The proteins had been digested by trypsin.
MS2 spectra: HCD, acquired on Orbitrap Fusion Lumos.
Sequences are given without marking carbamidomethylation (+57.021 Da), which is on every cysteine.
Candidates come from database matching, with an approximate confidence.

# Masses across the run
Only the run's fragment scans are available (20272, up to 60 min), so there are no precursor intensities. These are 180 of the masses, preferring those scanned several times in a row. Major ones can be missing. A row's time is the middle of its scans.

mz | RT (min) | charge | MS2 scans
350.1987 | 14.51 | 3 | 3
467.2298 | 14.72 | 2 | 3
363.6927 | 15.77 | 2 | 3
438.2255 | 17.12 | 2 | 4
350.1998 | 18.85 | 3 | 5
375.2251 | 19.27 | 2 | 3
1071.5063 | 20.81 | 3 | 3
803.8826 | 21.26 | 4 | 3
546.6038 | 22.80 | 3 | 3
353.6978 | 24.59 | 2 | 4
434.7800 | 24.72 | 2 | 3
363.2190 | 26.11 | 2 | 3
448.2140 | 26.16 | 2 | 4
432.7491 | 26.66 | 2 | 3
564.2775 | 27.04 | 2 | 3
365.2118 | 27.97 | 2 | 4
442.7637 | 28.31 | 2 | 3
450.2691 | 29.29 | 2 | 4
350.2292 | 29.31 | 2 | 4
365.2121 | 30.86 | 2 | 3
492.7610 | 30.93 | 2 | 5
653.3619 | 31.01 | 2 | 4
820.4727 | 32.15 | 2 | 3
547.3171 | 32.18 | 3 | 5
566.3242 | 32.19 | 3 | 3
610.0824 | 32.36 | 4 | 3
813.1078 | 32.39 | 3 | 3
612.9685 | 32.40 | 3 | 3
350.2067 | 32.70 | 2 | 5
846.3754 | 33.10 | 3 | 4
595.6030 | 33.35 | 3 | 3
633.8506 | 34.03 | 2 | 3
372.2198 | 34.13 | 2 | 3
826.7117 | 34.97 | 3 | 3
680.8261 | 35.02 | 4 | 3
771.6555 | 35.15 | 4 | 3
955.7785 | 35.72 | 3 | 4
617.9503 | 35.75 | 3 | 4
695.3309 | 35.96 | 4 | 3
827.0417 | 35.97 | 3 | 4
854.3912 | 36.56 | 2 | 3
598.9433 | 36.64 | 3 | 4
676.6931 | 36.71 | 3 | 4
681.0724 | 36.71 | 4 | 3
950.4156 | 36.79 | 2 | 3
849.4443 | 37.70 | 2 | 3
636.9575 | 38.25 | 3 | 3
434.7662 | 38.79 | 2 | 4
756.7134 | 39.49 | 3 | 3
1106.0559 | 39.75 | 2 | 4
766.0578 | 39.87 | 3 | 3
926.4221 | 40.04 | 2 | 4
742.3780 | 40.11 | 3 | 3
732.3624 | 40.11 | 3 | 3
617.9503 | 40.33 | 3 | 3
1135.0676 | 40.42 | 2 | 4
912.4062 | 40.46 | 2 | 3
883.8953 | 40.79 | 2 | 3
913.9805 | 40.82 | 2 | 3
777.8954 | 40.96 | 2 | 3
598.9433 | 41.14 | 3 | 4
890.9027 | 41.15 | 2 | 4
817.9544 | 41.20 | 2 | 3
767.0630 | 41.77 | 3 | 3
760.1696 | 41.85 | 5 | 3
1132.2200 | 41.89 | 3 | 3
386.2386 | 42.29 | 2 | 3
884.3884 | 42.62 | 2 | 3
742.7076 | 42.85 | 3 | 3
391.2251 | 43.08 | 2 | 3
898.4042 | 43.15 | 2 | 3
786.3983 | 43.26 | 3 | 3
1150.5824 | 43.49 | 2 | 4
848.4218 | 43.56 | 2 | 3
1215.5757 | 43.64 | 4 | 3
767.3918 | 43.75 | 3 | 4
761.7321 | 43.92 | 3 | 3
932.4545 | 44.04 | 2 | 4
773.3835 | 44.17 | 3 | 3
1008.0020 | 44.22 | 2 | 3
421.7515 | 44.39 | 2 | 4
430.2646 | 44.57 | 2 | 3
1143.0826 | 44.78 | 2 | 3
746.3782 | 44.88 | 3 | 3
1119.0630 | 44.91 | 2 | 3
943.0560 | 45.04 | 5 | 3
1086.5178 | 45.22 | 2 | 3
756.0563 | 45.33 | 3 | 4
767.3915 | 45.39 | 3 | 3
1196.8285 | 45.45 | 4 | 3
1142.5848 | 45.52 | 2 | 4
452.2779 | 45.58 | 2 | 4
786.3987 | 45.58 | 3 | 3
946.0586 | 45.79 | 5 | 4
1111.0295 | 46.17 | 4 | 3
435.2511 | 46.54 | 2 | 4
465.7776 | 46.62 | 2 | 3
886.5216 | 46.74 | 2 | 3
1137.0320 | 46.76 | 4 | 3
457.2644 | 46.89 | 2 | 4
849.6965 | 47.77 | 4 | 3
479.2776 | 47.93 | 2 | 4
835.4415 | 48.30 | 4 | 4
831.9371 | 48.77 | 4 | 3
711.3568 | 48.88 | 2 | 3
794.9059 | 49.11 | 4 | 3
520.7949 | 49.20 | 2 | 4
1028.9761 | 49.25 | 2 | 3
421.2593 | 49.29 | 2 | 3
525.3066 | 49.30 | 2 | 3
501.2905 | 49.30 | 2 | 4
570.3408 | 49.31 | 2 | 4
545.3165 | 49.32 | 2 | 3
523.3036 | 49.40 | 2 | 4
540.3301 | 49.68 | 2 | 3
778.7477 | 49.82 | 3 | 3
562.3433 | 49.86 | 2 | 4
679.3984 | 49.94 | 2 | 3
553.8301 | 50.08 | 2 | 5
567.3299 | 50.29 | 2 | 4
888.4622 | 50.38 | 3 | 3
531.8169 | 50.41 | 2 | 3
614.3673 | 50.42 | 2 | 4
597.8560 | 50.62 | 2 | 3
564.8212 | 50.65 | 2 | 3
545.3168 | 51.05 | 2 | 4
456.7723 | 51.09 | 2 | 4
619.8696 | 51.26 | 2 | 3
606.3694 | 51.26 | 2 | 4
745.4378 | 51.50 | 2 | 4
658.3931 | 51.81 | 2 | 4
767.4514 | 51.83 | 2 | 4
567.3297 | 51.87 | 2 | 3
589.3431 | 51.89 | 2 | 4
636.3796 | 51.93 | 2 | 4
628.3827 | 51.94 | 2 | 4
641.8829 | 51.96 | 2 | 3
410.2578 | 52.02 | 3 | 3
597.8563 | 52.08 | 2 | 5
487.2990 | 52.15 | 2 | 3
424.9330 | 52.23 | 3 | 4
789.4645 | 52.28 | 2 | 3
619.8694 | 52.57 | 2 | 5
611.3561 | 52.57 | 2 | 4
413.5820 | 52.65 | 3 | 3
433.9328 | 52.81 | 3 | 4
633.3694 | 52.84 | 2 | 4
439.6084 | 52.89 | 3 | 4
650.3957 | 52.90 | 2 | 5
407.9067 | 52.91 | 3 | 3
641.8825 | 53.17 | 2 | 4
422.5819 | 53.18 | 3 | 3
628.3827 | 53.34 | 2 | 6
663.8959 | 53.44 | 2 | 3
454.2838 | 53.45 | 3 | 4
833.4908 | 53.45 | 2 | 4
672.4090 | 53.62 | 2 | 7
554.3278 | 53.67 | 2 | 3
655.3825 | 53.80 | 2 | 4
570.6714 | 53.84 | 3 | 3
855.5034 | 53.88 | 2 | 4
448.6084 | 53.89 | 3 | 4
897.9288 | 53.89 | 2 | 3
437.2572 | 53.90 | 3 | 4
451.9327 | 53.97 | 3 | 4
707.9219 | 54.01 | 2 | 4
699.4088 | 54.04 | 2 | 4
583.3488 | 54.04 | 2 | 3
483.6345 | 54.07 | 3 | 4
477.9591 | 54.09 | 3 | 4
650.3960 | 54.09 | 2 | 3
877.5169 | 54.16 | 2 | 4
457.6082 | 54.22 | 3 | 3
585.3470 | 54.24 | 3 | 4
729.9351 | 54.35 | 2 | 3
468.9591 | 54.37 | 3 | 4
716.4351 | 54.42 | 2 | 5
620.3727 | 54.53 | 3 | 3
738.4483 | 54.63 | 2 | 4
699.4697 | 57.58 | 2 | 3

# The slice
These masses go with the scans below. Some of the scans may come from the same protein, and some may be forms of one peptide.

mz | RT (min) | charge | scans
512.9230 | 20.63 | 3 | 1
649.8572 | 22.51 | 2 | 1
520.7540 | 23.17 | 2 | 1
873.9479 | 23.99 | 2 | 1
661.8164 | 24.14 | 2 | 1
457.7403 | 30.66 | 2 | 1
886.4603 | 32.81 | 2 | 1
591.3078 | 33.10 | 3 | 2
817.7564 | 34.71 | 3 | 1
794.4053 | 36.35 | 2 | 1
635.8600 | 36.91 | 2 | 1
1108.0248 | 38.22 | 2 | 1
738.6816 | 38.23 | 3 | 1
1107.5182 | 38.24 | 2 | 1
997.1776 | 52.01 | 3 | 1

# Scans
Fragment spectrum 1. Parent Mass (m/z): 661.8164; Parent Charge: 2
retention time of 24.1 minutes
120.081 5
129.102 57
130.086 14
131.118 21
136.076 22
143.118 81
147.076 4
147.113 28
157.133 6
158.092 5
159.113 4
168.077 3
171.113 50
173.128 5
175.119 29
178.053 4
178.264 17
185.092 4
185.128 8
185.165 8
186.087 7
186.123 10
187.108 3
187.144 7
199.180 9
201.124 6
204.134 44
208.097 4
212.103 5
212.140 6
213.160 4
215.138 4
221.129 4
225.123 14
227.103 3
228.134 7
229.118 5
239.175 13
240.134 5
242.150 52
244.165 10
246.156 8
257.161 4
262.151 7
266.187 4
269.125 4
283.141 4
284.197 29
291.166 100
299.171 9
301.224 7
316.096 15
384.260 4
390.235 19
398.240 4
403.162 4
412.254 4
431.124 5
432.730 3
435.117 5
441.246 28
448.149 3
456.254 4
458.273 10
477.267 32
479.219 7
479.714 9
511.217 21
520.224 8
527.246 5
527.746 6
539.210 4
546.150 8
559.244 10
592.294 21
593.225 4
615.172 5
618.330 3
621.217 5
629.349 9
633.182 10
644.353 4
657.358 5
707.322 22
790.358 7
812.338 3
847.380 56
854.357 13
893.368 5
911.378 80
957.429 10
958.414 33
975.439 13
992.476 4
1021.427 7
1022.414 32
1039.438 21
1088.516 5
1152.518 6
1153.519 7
Likeliest peptide: GLIQGM[Oxidation]DDSVSGK - near certain, 99%
Peak labels: {"y1-H2O": 129.102, "y1-NH3": 130.086, "a2": 143.118, "y1": 147.113, "int. QG-CO": 158.092, "b2": 171.113, "int. QG": 186.087, "y2-H2O": 186.123, "y2-NH3": 187.108, "y2": 204.134, "int. IQ": 242.150, "b3-H2O": 266.187, "b3": 284.197, "y3": 291.166, "int. IQG": 299.171, "a4": 384.260, "y4": 390.235, "b4": 412.254, "int. GM[Oxidation]DD": 435.117, "int. QGM[Oxidation]D": 448.149, "y5": 477.267, "y10-H2O++": 511.217, "y10++": 520.224, "y6": 592.294, "y7": 707.322, "y8-CH4SO": 790.358, "y9-CH4SO": 847.380, "y8": 854.357, "y9-H2O": 893.368, "y9": 911.378, "y10-CH4SO": 975.439, "y10-H2O": 1021.427, "y10-NH3": 1022.414, "y10": 1039.438, "y11-CH4SO": 1088.516, "y11": 1152.518, "y11 iso1": 1153.519}

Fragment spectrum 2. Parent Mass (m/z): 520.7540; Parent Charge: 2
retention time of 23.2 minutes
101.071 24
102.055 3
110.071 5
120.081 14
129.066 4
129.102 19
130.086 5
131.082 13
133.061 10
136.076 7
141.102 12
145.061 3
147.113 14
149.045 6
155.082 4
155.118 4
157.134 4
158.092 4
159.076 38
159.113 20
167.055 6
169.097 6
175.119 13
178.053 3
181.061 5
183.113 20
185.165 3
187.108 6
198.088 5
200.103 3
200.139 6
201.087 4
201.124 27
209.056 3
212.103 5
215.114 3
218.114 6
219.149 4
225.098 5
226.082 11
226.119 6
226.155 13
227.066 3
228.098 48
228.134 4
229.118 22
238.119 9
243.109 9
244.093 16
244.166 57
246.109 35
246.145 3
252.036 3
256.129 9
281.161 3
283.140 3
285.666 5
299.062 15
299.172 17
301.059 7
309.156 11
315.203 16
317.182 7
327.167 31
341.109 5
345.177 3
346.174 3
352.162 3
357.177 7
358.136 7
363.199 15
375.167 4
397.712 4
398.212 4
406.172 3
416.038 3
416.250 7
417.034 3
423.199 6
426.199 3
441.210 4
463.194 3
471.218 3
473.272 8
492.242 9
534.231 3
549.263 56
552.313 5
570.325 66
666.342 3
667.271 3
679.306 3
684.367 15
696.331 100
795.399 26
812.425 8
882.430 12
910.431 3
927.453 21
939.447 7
Likeliest peptide: TGSVFGESTR - near certain, 99%
Peak labels: {"Imm-E": 102.055, "Imm-F": 120.081, "a2": 131.082, "y1-NH3": 158.092, "b2": 159.076, "y1": 175.119, "a3": 218.114, "b3-H2O": 228.098, "b3": 246.109, "a4": 317.182, "b4-H2O": 327.167, "b4": 345.177, "y3-NH3": 346.174, "y3": 363.199, "b5": 492.242, "b6": 549.263, "y6-NH3": 679.306, "y6": 696.331, "y7": 795.399, "y8": 882.430, "y9": 939.447}

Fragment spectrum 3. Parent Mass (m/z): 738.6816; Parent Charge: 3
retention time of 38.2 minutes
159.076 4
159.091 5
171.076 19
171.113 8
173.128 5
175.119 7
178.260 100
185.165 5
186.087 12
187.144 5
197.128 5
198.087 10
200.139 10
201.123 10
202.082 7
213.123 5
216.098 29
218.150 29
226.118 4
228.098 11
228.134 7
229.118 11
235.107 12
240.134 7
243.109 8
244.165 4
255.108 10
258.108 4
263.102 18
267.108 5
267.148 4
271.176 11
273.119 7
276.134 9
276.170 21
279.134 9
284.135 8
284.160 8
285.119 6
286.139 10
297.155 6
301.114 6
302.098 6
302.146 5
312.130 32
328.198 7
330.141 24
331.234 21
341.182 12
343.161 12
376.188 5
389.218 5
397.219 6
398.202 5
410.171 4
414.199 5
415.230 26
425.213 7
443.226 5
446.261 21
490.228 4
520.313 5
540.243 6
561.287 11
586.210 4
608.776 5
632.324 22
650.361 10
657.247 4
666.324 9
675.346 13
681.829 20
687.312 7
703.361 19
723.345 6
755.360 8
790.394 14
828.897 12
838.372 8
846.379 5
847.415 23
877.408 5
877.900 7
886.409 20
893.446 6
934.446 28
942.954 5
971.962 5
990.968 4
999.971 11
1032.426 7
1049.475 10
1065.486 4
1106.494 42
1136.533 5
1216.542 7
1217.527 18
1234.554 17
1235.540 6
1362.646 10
Likeliest peptide: SGAGGIDFFKQGDSGSAADDLAK - near certain, 99%
Peak labels: {"int. SA": 159.076, "int. GI": 171.113, "int. QG": 186.087, "b3-H2O": 198.087, "y2-H2O": 200.139, "y2-NH3": 201.123, "b3": 216.098, "y2": 218.150, "int. GGI": 228.134, "int. ID": 229.118, "int. DF-CO": 235.107, "int. GAGG": 243.109, "b4-H2O": 255.108, "int. AAD": 258.108, "int. DF": 263.102, "b4": 273.119, "int. FK": 276.170, "int. GID": 286.139, "int. QGD": 301.114, "int. ADD": 302.098, "a5": 302.146, "b5-H2O": 312.130, "b5": 330.141, "y3": 331.234, "int. GGID": 343.161, "int. IDF": 376.188, "int. DFF": 410.171, "a6": 415.230, "b6-H2O": 425.213, "b6": 443.226, "y4": 446.261, "b7-H2O": 540.243, "y5": 561.287, "y13-H2O++": 608.776, "y6": 632.324, "y14++": 681.829, "b8-H2O": 687.312, "y7": 703.361, "y15++": 755.360, "y8": 790.394, "y16++": 828.897, "y9": 847.415, "y17-H2O++": 877.408, "y17-NH3++": 877.900, "y17++": 886.409, "y10": 934.446, "y18++": 942.954, "y20-H2O++": 990.968, "y20++": 999.971, "y11": 1049.475, "y12": 1106.494, "y13-H2O": 1216.542, "y13-NH3": 1217.527, "y13": 1234.554, "y14": 1362.646}

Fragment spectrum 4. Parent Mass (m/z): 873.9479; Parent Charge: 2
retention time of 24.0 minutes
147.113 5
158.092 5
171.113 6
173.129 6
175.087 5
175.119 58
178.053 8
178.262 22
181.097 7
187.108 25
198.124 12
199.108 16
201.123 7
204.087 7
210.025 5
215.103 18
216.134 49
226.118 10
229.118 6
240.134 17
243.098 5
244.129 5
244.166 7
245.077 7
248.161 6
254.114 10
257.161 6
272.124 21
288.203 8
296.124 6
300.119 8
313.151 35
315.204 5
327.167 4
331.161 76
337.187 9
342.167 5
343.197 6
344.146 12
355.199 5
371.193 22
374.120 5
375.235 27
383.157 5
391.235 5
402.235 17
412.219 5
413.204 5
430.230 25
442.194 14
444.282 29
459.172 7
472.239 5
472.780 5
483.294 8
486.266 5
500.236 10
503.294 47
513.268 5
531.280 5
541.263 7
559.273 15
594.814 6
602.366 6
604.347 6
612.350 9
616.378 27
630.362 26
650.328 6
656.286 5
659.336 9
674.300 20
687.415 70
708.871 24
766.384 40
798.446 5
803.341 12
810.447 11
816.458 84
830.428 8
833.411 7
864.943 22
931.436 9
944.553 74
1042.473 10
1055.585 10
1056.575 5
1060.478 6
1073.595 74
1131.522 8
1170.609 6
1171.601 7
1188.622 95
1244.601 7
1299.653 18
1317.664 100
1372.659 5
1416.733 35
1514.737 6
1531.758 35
Likeliest peptide: SKDVEDEKEAIQSLR - near certain, 99%
Peak labels: {"y1-NH3": 158.092, "int. SL-CO": 173.129, "y1": 175.119, "int. DV-CO": 187.108, "b2-H2O": 198.124, "b2-NH3": 199.108, "int. SL": 201.123, "int. DV": 215.103, "b2": 216.134, "int. VE": 229.118, "int. KD": 244.129, "int. ED": 245.077, "y2": 288.203, "b3-H2O": 313.151, "b3": 331.161, "int. KDV": 343.197, "int. DVE": 344.146, "int. EDE": 374.120, "y3": 375.235, "a4": 402.235, "b4-H2O": 412.219, "b4-NH3": 413.204, "b4": 430.230, "int. DVED": 459.172, "int. KDVE": 472.239, "y8++": 472.780, "y4-NH3": 486.266, "y4": 503.294, "a5": 531.280, "b5-H2O": 541.263, "b5": 559.273, "y10++": 594.814, "y5": 616.378, "y11-H2O++": 650.328, "b6-H2O": 656.286, "y11++": 659.336, "b6": 674.300, "y6": 687.415, "y12++": 708.871, "y13++": 766.384, "y7-H2O": 798.446, "b7": 803.341, "y7": 816.458, "y14++": 830.428, "prec-H2O++": 864.943, "b8": 931.436, "y8": 944.553, "b9-H2O": 1042.473, "y9-H2O": 1055.585, "y9-NH3": 1056.575, "b9": 1060.478, "y9": 1073.595, "b10": 1131.522, "y10-H2O": 1170.609, "y10-NH3": 1171.601, "y10": 1188.622, "b11": 1244.601, "y11-H2O": 1299.653, "y11": 1317.664, "b12": 1372.659, "y12": 1416.733, "y13-NH3": 1514.737, "y13": 1531.758}

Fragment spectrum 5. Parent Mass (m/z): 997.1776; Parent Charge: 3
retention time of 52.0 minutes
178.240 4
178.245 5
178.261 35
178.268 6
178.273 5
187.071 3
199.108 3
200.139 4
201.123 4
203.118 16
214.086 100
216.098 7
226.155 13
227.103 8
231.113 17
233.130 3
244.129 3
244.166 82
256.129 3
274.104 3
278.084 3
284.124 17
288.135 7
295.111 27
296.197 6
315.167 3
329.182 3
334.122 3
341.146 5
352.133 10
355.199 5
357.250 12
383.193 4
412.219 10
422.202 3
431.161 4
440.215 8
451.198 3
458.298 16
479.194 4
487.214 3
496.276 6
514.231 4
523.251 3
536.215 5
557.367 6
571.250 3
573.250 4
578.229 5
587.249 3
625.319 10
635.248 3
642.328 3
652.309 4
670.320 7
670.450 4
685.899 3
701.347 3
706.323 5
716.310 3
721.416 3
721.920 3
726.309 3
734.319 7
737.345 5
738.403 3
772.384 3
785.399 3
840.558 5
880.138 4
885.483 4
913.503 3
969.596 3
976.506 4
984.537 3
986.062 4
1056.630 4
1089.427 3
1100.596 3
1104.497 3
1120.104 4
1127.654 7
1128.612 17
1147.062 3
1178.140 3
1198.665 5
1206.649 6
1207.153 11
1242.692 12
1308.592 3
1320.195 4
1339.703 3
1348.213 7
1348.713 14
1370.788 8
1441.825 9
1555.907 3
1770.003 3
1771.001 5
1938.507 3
Likeliest peptide: FM[Oxidation]GPEGVGNDSISQIAKDASEGLLVTLPK - near certain, 99%
Peak labels: {"y2-H2O": 226.155, "b2-CH4SO": 231.113, "y2": 244.166, "int. DAS": 274.104, "int. GPE": 284.124, "b3-CH4SO": 288.135, "b2": 295.111, "int. AKD": 315.167, "int. ISQ": 329.182, "b3-H2O": 334.122, "int. GPEG": 341.146, "b3": 352.133, "y3": 357.250, "int. PEGV": 383.193, "int. M[Oxidation]GPE": 431.161, "int. PEGVG": 440.215, "y4": 458.298, "b5-CH4SO": 514.231, "y5": 557.367, "b6-CH4SO": 571.250, "b5": 578.229, "b6": 635.248, "b7-CH4SO": 670.320, "y6": 670.450, "y13++": 685.899, "a7": 706.323, "b7-H2O": 716.310, "y14++": 721.416, "y14++ iso1": 721.920, "b7": 734.319, "y8": 840.558, "y26+++": 880.138, "y9": 969.596, "y10": 1056.630, "b11-H2O": 1089.427, "y22-NH3++": 1120.104, "y22++": 1128.612, "y23++": 1178.140, "y24++": 1206.649, "y24++ iso1": 1207.153, "y12": 1242.692, "y27-NH3++": 1339.703, "y27++": 1348.213, "y27++ iso1": 1348.713, "y13": 1370.788, "y14": 1441.825, "y17": 1770.003, "y17 iso1": 1771.001}

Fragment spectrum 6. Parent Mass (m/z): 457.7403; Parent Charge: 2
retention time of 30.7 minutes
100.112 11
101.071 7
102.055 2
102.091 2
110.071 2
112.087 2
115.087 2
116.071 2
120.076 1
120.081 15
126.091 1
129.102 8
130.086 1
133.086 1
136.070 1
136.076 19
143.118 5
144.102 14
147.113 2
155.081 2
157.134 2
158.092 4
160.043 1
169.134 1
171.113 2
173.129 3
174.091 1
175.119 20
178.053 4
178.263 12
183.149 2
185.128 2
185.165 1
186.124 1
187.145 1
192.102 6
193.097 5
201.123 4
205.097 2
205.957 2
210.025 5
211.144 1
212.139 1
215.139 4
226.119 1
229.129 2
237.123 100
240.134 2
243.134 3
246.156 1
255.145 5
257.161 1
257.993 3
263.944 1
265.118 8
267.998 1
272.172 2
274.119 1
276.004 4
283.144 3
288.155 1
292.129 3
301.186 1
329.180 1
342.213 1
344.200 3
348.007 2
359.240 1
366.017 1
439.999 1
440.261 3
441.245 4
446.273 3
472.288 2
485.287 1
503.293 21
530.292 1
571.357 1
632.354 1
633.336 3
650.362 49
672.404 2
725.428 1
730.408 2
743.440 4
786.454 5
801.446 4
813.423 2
Likeliest peptide: TYFGSLAR - near certain, 99%
Peak labels: {"Imm-R-NH3": 112.087, "Imm-F": 120.081, "Imm-Y": 136.076, "int. LA-CO": 157.134, "y1-NH3": 158.092, "int. SL-CO": 173.129, "y1": 175.119, "int. LA": 185.128, "int. SL": 201.123, "int. FG": 205.097, "y2-NH3": 229.129, "a2": 237.123, "y2": 246.156, "b2": 265.118, "int. FGS-H2O": 274.119, "int. FGS": 292.129, "int. GSLA": 329.180, "y3-NH3": 342.213, "y3": 359.240, "y4": 446.273, "y5-H2O": 485.287, "y5": 503.293, "y6-H2O": 632.354, "y6-NH3": 633.336, "y6": 650.362, "y7": 813.423}

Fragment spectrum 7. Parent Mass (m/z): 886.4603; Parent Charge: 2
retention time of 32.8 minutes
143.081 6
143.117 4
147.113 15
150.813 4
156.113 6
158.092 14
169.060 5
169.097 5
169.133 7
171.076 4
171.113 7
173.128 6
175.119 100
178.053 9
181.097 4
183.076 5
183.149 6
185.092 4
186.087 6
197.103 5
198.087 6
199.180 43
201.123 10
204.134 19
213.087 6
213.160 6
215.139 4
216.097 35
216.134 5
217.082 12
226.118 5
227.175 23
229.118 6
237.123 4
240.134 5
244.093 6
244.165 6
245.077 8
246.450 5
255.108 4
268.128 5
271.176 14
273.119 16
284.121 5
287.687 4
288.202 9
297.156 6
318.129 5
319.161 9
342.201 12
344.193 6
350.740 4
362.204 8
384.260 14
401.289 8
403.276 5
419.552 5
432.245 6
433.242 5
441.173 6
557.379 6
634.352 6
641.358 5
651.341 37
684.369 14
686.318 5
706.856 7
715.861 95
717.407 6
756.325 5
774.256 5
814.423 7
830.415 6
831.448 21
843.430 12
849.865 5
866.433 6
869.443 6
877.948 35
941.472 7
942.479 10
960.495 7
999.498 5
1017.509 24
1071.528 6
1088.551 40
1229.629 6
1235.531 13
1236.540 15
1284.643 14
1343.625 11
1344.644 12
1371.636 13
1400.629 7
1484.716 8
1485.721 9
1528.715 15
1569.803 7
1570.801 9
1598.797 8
Likeliest peptide: LLDEGRAGENCGVLLR - near certain, 99%
Peak labels: {"y1-NH3": 158.092, "y1": 175.119, "a2": 199.180, "int. LD-CO": 201.123, "int. VL": 213.160, "int. EN-CO": 216.097, "int. DE-CO": 217.082, "b2": 227.175, "int. LD": 229.118, "int. EN": 244.093, "int. DE": 245.077, "y2-NH3": 271.176, "y2": 288.202, "b3": 342.201, "y3-NH3": 384.260, "y3": 401.289, "y5": 557.379, "y12++": 651.341, "b6": 684.369, "b13++": 686.318, "y13-H2O++": 706.856, "y13++": 715.861, "y6": 717.407, "y7-NH3": 814.423, "y7": 831.448, "prec-NH3++": 877.948, "b9": 941.472, "y8-H2O": 942.479, "y8": 960.495, "y9-H2O": 999.498, "y9": 1017.509, "y10-NH3": 1071.528, "y10": 1088.551, "y12-NH3": 1284.643, "b13": 1371.636, "b14": 1484.716, "b14 iso1": 1485.721, "y14-NH3": 1528.715}

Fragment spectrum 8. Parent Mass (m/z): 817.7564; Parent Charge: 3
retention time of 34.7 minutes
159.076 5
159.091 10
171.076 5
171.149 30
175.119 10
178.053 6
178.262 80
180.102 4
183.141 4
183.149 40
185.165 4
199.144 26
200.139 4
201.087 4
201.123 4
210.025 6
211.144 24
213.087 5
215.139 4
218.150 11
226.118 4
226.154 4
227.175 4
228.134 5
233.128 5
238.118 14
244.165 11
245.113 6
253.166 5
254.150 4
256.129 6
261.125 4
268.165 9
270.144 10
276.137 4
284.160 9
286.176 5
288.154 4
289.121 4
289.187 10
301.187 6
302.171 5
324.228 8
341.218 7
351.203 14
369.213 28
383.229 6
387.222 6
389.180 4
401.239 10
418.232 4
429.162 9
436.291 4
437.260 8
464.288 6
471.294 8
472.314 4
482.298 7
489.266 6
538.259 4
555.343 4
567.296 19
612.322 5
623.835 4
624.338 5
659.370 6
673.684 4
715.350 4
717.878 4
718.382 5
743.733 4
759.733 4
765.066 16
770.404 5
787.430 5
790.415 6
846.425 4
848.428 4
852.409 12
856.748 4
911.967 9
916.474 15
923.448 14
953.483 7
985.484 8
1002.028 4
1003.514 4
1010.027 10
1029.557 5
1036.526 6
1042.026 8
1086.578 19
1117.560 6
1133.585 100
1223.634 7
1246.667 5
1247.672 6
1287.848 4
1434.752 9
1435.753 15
Likeliest peptide: GTPILM[Oxidation]KDINEHGIEQGLAEAAK - near certain, 99%
Peak labels: {"b2": 159.076, "y2-H2O": 200.139, "y2-NH3": 201.123, "y2": 218.150, "a3": 228.134, "b3-H2O": 238.118, "b3": 256.129, "y3": 289.187, "int. PIL": 324.228, "a4": 341.218, "b4-H2O": 351.203, "b4": 369.213, "y4": 418.232, "b5-H2O": 464.288, "b5": 482.298, "y5": 489.266, "y12++": 612.322, "y7": 659.370, "y21+++": 765.066, "y8-NH3": 770.404, "y8": 787.430, "y17++": 911.967, "y9": 916.474, "y18-CH4SO++": 953.483, "y18++": 985.484, "y19-CH4SO++": 1010.027, "y10": 1029.557, "y19++": 1042.026, "y11": 1086.578, "b21++": 1117.560, "y12": 1223.634}

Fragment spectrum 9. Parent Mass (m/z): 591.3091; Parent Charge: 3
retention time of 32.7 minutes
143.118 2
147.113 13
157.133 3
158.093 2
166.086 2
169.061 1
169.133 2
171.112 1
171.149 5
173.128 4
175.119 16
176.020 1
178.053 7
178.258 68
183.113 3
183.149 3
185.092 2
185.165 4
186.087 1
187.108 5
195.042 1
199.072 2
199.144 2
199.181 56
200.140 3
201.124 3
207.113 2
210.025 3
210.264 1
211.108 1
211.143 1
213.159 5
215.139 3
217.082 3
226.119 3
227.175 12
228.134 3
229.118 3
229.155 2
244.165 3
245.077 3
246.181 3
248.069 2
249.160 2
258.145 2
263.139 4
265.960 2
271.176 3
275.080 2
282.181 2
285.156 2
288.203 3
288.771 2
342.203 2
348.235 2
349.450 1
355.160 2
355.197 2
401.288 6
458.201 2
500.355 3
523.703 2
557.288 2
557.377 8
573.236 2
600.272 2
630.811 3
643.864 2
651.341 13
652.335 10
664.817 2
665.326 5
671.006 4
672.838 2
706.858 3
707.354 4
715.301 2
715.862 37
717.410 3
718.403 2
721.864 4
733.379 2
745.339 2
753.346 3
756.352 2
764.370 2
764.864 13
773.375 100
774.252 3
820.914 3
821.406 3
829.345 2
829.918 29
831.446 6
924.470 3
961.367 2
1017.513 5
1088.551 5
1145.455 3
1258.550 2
Same neutral mass as scan 7, at another charge and at about the same time. Shared peaks include that scan's y3, y5, y6, y7, y9, y10, y12++ and y13++.
Likeliest peptide: LLDEGRAGENCGVLLR - near certain, 99%
Peak labels: {"y1-NH3": 158.093, "y1": 175.119, "int. VL-CO": 185.165, "a2": 199.181, "int. LD-CO": 201.124, "int. VL": 213.159, "int. DE-CO": 217.082, "b2": 227.175, "int. LD": 229.118, "int. DE": 245.077, "y2-NH3": 271.176, "int. NC": 275.080, "y2": 288.203, "b3": 342.203, "y3": 401.288, "int. DEGR": 458.201, "y4": 500.355, "y5": 557.377, "y12++": 651.341, "y13-H2O++": 706.858, "y13-NH3++": 707.354, "y13++": 715.862, "y6": 717.410, "y14-H2O++": 764.370, "y14-NH3++": 764.864, "y14++": 773.375, "y15-H2O++": 820.914, "y15-NH3++": 821.406, "y15++": 829.918, "y7": 831.446, "y9": 1017.513, "y10": 1088.551}

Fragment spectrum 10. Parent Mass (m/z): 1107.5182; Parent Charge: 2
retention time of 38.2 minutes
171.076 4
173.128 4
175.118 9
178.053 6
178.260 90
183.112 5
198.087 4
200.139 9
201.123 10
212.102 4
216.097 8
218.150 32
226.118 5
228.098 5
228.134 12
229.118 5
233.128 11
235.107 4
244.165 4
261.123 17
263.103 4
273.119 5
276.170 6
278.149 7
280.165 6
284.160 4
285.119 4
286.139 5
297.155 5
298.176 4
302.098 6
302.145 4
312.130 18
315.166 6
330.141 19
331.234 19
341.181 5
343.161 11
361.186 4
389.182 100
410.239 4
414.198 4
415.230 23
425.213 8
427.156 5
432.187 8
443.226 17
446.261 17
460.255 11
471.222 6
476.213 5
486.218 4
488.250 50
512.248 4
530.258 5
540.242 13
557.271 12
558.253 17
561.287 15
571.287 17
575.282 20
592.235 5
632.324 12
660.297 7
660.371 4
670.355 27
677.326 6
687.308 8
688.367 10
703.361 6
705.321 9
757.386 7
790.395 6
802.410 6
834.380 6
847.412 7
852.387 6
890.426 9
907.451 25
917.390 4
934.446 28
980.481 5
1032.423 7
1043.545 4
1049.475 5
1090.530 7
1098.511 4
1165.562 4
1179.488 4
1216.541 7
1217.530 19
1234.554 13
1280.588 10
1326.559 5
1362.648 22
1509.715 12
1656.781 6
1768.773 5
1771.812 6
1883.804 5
The same neutral mass as scan 3, in a different charge state and at about the same time. The peaks in common include scan 3's y6, y7, y8, y9, y10, y11, y13 and y14.
Likeliest peptide: SGAGGIDFFKQGDSGSAADDLAK - near certain, 99%
Peak labels: {"b3-H2O": 198.087, "y2-H2O": 200.139, "y2-NH3": 201.123, "b3": 216.097, "y2": 218.150, "int. GGI": 228.134, "b4": 273.119, "int. GID": 286.139, "int. ADD": 302.098, "a5": 302.145, "b5-H2O": 312.130, "b5": 330.141, "y3": 331.234, "int. GGID": 343.161, "a6": 415.230, "b6-H2O": 425.213, "b6": 443.226, "y4": 446.261, "a7": 530.258, "b7-H2O": 540.242, "b7": 558.253, "y5": 561.287, "y6": 632.324, "a8": 677.326, "b8-H2O": 687.308, "y7": 703.361, "b8": 705.321, "y8": 790.395, "b9-H2O": 834.380, "y9": 847.412, "b9": 852.387, "y10": 934.446, "b10": 980.481, "y11": 1049.475, "b11-H2O": 1090.530, "prec-H2O++": 1098.511, "b12": 1165.562, "y13-H2O": 1216.541, "y13-NH3": 1217.530, "y13": 1234.554, "b13": 1280.588, "y14": 1362.648, "y15": 1509.715, "y16": 1656.781, "b19": 1768.773, "y17": 1771.812, "b20": 1883.804}

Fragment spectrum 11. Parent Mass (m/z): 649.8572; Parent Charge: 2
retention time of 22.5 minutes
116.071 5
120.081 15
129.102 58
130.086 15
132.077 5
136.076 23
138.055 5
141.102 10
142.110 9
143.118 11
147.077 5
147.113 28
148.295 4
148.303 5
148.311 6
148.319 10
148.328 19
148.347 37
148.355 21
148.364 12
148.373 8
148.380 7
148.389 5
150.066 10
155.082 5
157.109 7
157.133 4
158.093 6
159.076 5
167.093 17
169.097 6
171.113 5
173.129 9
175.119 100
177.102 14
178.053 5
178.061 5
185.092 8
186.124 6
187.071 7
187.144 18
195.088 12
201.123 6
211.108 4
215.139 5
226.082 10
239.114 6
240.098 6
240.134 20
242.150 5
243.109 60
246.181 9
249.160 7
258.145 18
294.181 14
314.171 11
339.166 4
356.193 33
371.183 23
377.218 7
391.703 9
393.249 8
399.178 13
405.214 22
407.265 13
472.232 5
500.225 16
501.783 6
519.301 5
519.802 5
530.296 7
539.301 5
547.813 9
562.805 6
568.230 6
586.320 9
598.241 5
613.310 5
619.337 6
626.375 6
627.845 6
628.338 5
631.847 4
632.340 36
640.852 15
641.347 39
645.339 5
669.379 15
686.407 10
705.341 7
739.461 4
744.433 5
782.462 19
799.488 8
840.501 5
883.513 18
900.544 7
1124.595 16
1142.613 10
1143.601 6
Likeliest peptide: GFGHTLGNALRR - near certain, 99%
Peak labels: {"Imm-F": 120.081, "y1-H2O": 157.109, "y1-NH3": 158.093, "y1": 175.119, "a2": 177.102, "int. GNA": 243.109, "int. LGNA": 356.193, "a4": 371.183, "b4": 399.178, "a5": 472.232, "b5": 500.225, "y9++": 519.301, "y9++ iso1": 519.802, "y10-NH3++": 539.301, "y10++": 547.813, "b11++": 562.805, "b6": 613.310, "prec-H2O++": 640.852, "prec-NH3++": 641.347, "y6-NH3": 669.379, "y6": 686.407, "y7-NH3": 782.462, "y7": 799.488, "y8-NH3": 883.513, "y8": 900.544, "b11": 1124.595}

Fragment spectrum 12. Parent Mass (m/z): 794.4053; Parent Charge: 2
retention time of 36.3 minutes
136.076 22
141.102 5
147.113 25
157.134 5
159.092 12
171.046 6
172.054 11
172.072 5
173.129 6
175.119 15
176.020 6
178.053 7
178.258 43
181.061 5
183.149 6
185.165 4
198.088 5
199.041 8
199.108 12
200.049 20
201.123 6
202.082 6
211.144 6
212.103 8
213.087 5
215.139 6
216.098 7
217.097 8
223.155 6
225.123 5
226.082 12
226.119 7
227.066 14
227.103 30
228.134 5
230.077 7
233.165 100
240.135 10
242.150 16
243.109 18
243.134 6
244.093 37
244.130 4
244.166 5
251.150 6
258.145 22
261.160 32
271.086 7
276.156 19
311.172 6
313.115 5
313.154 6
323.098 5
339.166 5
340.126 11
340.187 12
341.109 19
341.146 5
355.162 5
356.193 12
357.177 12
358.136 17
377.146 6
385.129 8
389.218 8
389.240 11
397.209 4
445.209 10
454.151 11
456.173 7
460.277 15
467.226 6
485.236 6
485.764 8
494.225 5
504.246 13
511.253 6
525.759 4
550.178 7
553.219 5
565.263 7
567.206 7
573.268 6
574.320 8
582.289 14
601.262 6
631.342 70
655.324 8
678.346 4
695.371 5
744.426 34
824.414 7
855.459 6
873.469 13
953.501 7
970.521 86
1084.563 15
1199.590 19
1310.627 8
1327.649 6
Likeliest peptide: FLQDNPEIGNALEK - near certain, 99%
Peak labels: {"y1": 147.113, "int. GN": 172.072, "int. PE-CO": 199.108, "int. DN-CO": 202.082, "int. NP": 212.103, "int. EI-CO": 215.139, "int. QD-CO": 216.098, "int. EI-H2O": 225.123, "int. PE": 227.103, "int. DN": 230.077, "a2": 233.165, "int. LQ": 242.150, "int. GNA": 243.109, "int. EI": 243.134, "int. QD": 244.093, "y2-H2O": 258.145, "b2": 261.160, "y2": 276.156, "int. PEI": 340.187, "int. NPE": 341.146, "int. IGNA": 356.193, "int. LQD": 357.177, "int. QDN": 358.136, "b3": 389.218, "y3": 389.240, "int. PEIG": 397.209, "int. DNPE": 456.173, "y4": 460.277, "y9++": 485.764, "b4": 504.246, "int. PEIGN": 511.253, "y5": 574.320, "int. PEIGNA": 582.289, "b5-NH3": 601.262, "y6": 631.342, "y12-H2O++": 655.324, "y7": 744.426, "y8-H2O": 855.459, "y8": 873.469, "y9-NH3": 953.501, "y9": 970.521, "y10": 1084.563, "y12-NH3": 1310.627, "y12": 1327.649}

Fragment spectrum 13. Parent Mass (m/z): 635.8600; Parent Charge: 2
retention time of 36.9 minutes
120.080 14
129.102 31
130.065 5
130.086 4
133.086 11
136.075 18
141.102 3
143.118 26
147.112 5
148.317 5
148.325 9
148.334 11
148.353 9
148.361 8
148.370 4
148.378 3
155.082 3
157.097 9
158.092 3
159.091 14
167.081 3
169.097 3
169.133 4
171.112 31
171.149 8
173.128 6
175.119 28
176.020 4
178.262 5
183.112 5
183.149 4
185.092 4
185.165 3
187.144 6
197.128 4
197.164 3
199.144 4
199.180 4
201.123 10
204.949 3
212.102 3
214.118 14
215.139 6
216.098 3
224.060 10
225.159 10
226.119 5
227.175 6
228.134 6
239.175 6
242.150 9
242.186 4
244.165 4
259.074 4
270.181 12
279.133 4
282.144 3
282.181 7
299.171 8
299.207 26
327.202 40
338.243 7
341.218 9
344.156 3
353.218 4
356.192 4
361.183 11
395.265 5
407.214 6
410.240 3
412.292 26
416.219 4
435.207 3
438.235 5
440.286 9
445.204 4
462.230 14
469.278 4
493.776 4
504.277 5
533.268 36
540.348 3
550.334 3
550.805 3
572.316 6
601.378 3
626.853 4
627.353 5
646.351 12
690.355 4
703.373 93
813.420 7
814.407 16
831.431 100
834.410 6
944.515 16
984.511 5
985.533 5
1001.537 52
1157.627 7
Likeliest peptide: LGVGIQGLATGER - near certain, 99%
Peak labels: {"int. GV-CO": 129.102, "a2": 143.118, "int. GV": 157.097, "y1-NH3": 158.092, "b2": 171.112, "y1": 175.119, "int. GVG": 214.118, "int. IQ": 242.150, "a3": 242.186, "b3": 270.181, "int. GIQ": 299.171, "a4": 299.207, "b4": 327.202, "y3-NH3": 344.156, "int. GIQG": 356.192, "y3": 361.183, "y8-H2O++": 407.214, "a5": 412.292, "y8++": 416.219, "b5": 440.286, "y4-NH3": 445.204, "y4": 462.230, "y5": 533.268, "b6-H2O": 550.334, "y11++": 550.805, "prec-H2O++": 626.853, "prec-H2O++ iso1": 627.353, "y6": 646.351, "y7": 703.373, "y8-H2O": 813.420, "y8-NH3": 814.407, "y8": 831.431, "y9": 944.515, "y10-NH3": 984.511, "y10": 1001.537, "y12": 1157.627}

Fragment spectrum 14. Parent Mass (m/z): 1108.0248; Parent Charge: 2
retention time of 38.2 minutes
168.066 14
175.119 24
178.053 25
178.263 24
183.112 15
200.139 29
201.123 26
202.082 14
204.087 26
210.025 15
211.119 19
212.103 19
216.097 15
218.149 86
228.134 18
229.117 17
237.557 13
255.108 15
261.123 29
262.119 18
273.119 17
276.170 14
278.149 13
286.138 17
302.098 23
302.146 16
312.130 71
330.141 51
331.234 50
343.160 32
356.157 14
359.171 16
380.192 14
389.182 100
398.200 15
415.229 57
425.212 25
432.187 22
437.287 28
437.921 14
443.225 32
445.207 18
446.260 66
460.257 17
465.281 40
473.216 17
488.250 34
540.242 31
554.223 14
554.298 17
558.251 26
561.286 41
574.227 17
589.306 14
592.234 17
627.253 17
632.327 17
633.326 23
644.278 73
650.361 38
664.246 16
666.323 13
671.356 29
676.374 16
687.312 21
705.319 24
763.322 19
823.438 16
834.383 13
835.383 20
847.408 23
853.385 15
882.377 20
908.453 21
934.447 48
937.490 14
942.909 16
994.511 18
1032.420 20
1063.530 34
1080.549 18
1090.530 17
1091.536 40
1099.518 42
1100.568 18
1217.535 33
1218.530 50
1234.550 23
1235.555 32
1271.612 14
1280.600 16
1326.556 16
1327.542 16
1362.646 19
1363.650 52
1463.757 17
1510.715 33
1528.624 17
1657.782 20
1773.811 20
Likeliest peptide: SGAGGIDFFKQGDSGSAADDLAK via the M+1 peak - near certain, 99%
Peak labels: {"y2-H2O": 200.139, "y2-NH3": 201.123, "b3": 216.097, "y2": 218.149, "int. GGI": 228.134, "b4-H2O": 255.108, "b4": 273.119, "int. GID": 286.138, "int. ADD": 302.098, "a5": 302.146, "b5-H2O": 312.130, "b5": 330.141, "y3": 331.234, "int. GGID": 343.160, "a6": 415.229, "b6-H2O": 425.212, "b6": 443.225, "y4": 446.260, "b7-H2O": 540.242, "b7": 558.251, "y5": 561.286, "y6": 632.327, "y6 iso1": 633.326, "b8-H2O": 687.312, "b8": 705.319, "b9-H2O": 834.383, "b9-H2O iso1": 835.383, "y9": 847.408, "y10": 934.447, "b11-H2O": 1090.530, "b11-H2O iso1": 1091.536, "y13-NH3": 1217.535, "y13-NH3 iso1": 1218.530, "y13": 1234.550, "y13 iso1": 1235.555, "b13": 1280.600, "y14": 1362.646, "y14 iso1": 1363.650}

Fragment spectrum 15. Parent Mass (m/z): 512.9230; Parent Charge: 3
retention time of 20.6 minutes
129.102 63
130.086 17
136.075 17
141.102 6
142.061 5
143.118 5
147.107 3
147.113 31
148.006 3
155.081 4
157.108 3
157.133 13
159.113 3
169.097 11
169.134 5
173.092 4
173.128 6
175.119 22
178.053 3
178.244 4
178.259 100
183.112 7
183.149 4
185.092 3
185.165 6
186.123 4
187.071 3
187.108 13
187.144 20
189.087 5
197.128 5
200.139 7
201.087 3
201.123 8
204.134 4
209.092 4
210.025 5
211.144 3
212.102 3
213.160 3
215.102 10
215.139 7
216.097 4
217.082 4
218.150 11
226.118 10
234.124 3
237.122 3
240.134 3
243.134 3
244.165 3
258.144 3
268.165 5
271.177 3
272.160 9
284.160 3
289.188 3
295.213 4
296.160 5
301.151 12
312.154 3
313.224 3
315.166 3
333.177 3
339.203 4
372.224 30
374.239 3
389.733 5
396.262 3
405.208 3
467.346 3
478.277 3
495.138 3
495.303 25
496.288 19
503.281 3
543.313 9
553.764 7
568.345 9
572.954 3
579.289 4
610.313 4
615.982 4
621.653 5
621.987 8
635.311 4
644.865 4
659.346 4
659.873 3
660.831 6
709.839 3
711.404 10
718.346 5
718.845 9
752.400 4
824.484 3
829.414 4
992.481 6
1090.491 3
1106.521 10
Likeliest peptide: VDTINYDRPENAK via the M+2 peak - near certain, 99%
Peak labels: {"y1-H2O": 129.102, "y1-NH3": 130.086, "Imm-Y": 136.075, "y1": 147.113, "a2": 187.108, "y2-H2O": 200.139, "y2-NH3": 201.123, "b2": 215.102, "y2": 218.150, "y3-NH3": 315.166, "y9++": 553.764, "y11++": 660.831, "y12++": 718.346, "y12++ iso1": 718.845, "y7": 829.414, "y8": 992.481, "y9": 1106.521}

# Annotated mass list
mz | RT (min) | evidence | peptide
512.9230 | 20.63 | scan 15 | VDTINYDRPENAK via the M+2 peak
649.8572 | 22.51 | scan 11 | GFGHTLGNALRR
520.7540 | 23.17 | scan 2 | TGSVFGESTR
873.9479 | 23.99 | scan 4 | SKDVEDEKEAIQSLR
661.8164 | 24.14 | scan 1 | GLIQGM[Oxidation]DDSVSGK
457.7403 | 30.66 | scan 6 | TYFGSLAR
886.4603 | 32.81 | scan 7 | LLDEGRAGENCGVLLR
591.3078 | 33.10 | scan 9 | LLDEGRAGENCGVLLR
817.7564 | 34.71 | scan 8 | GTPILM[Oxidation]KDINEHGIEQGLAEAAK
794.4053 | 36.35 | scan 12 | FLQDNPEIGNALEK
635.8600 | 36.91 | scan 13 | LGVGIQGLATGER
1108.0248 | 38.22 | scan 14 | SGAGGIDFFKQGDSGSAADDLAK via the M+1 peak
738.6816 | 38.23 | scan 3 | SGAGGIDFFKQGDSGSAADDLAK
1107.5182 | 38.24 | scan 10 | SGAGGIDFFKQGDSGSAADDLAK
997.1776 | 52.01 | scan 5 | FM[Oxidation]GPEGVGNDSISQIAKDASEGLLVTLPK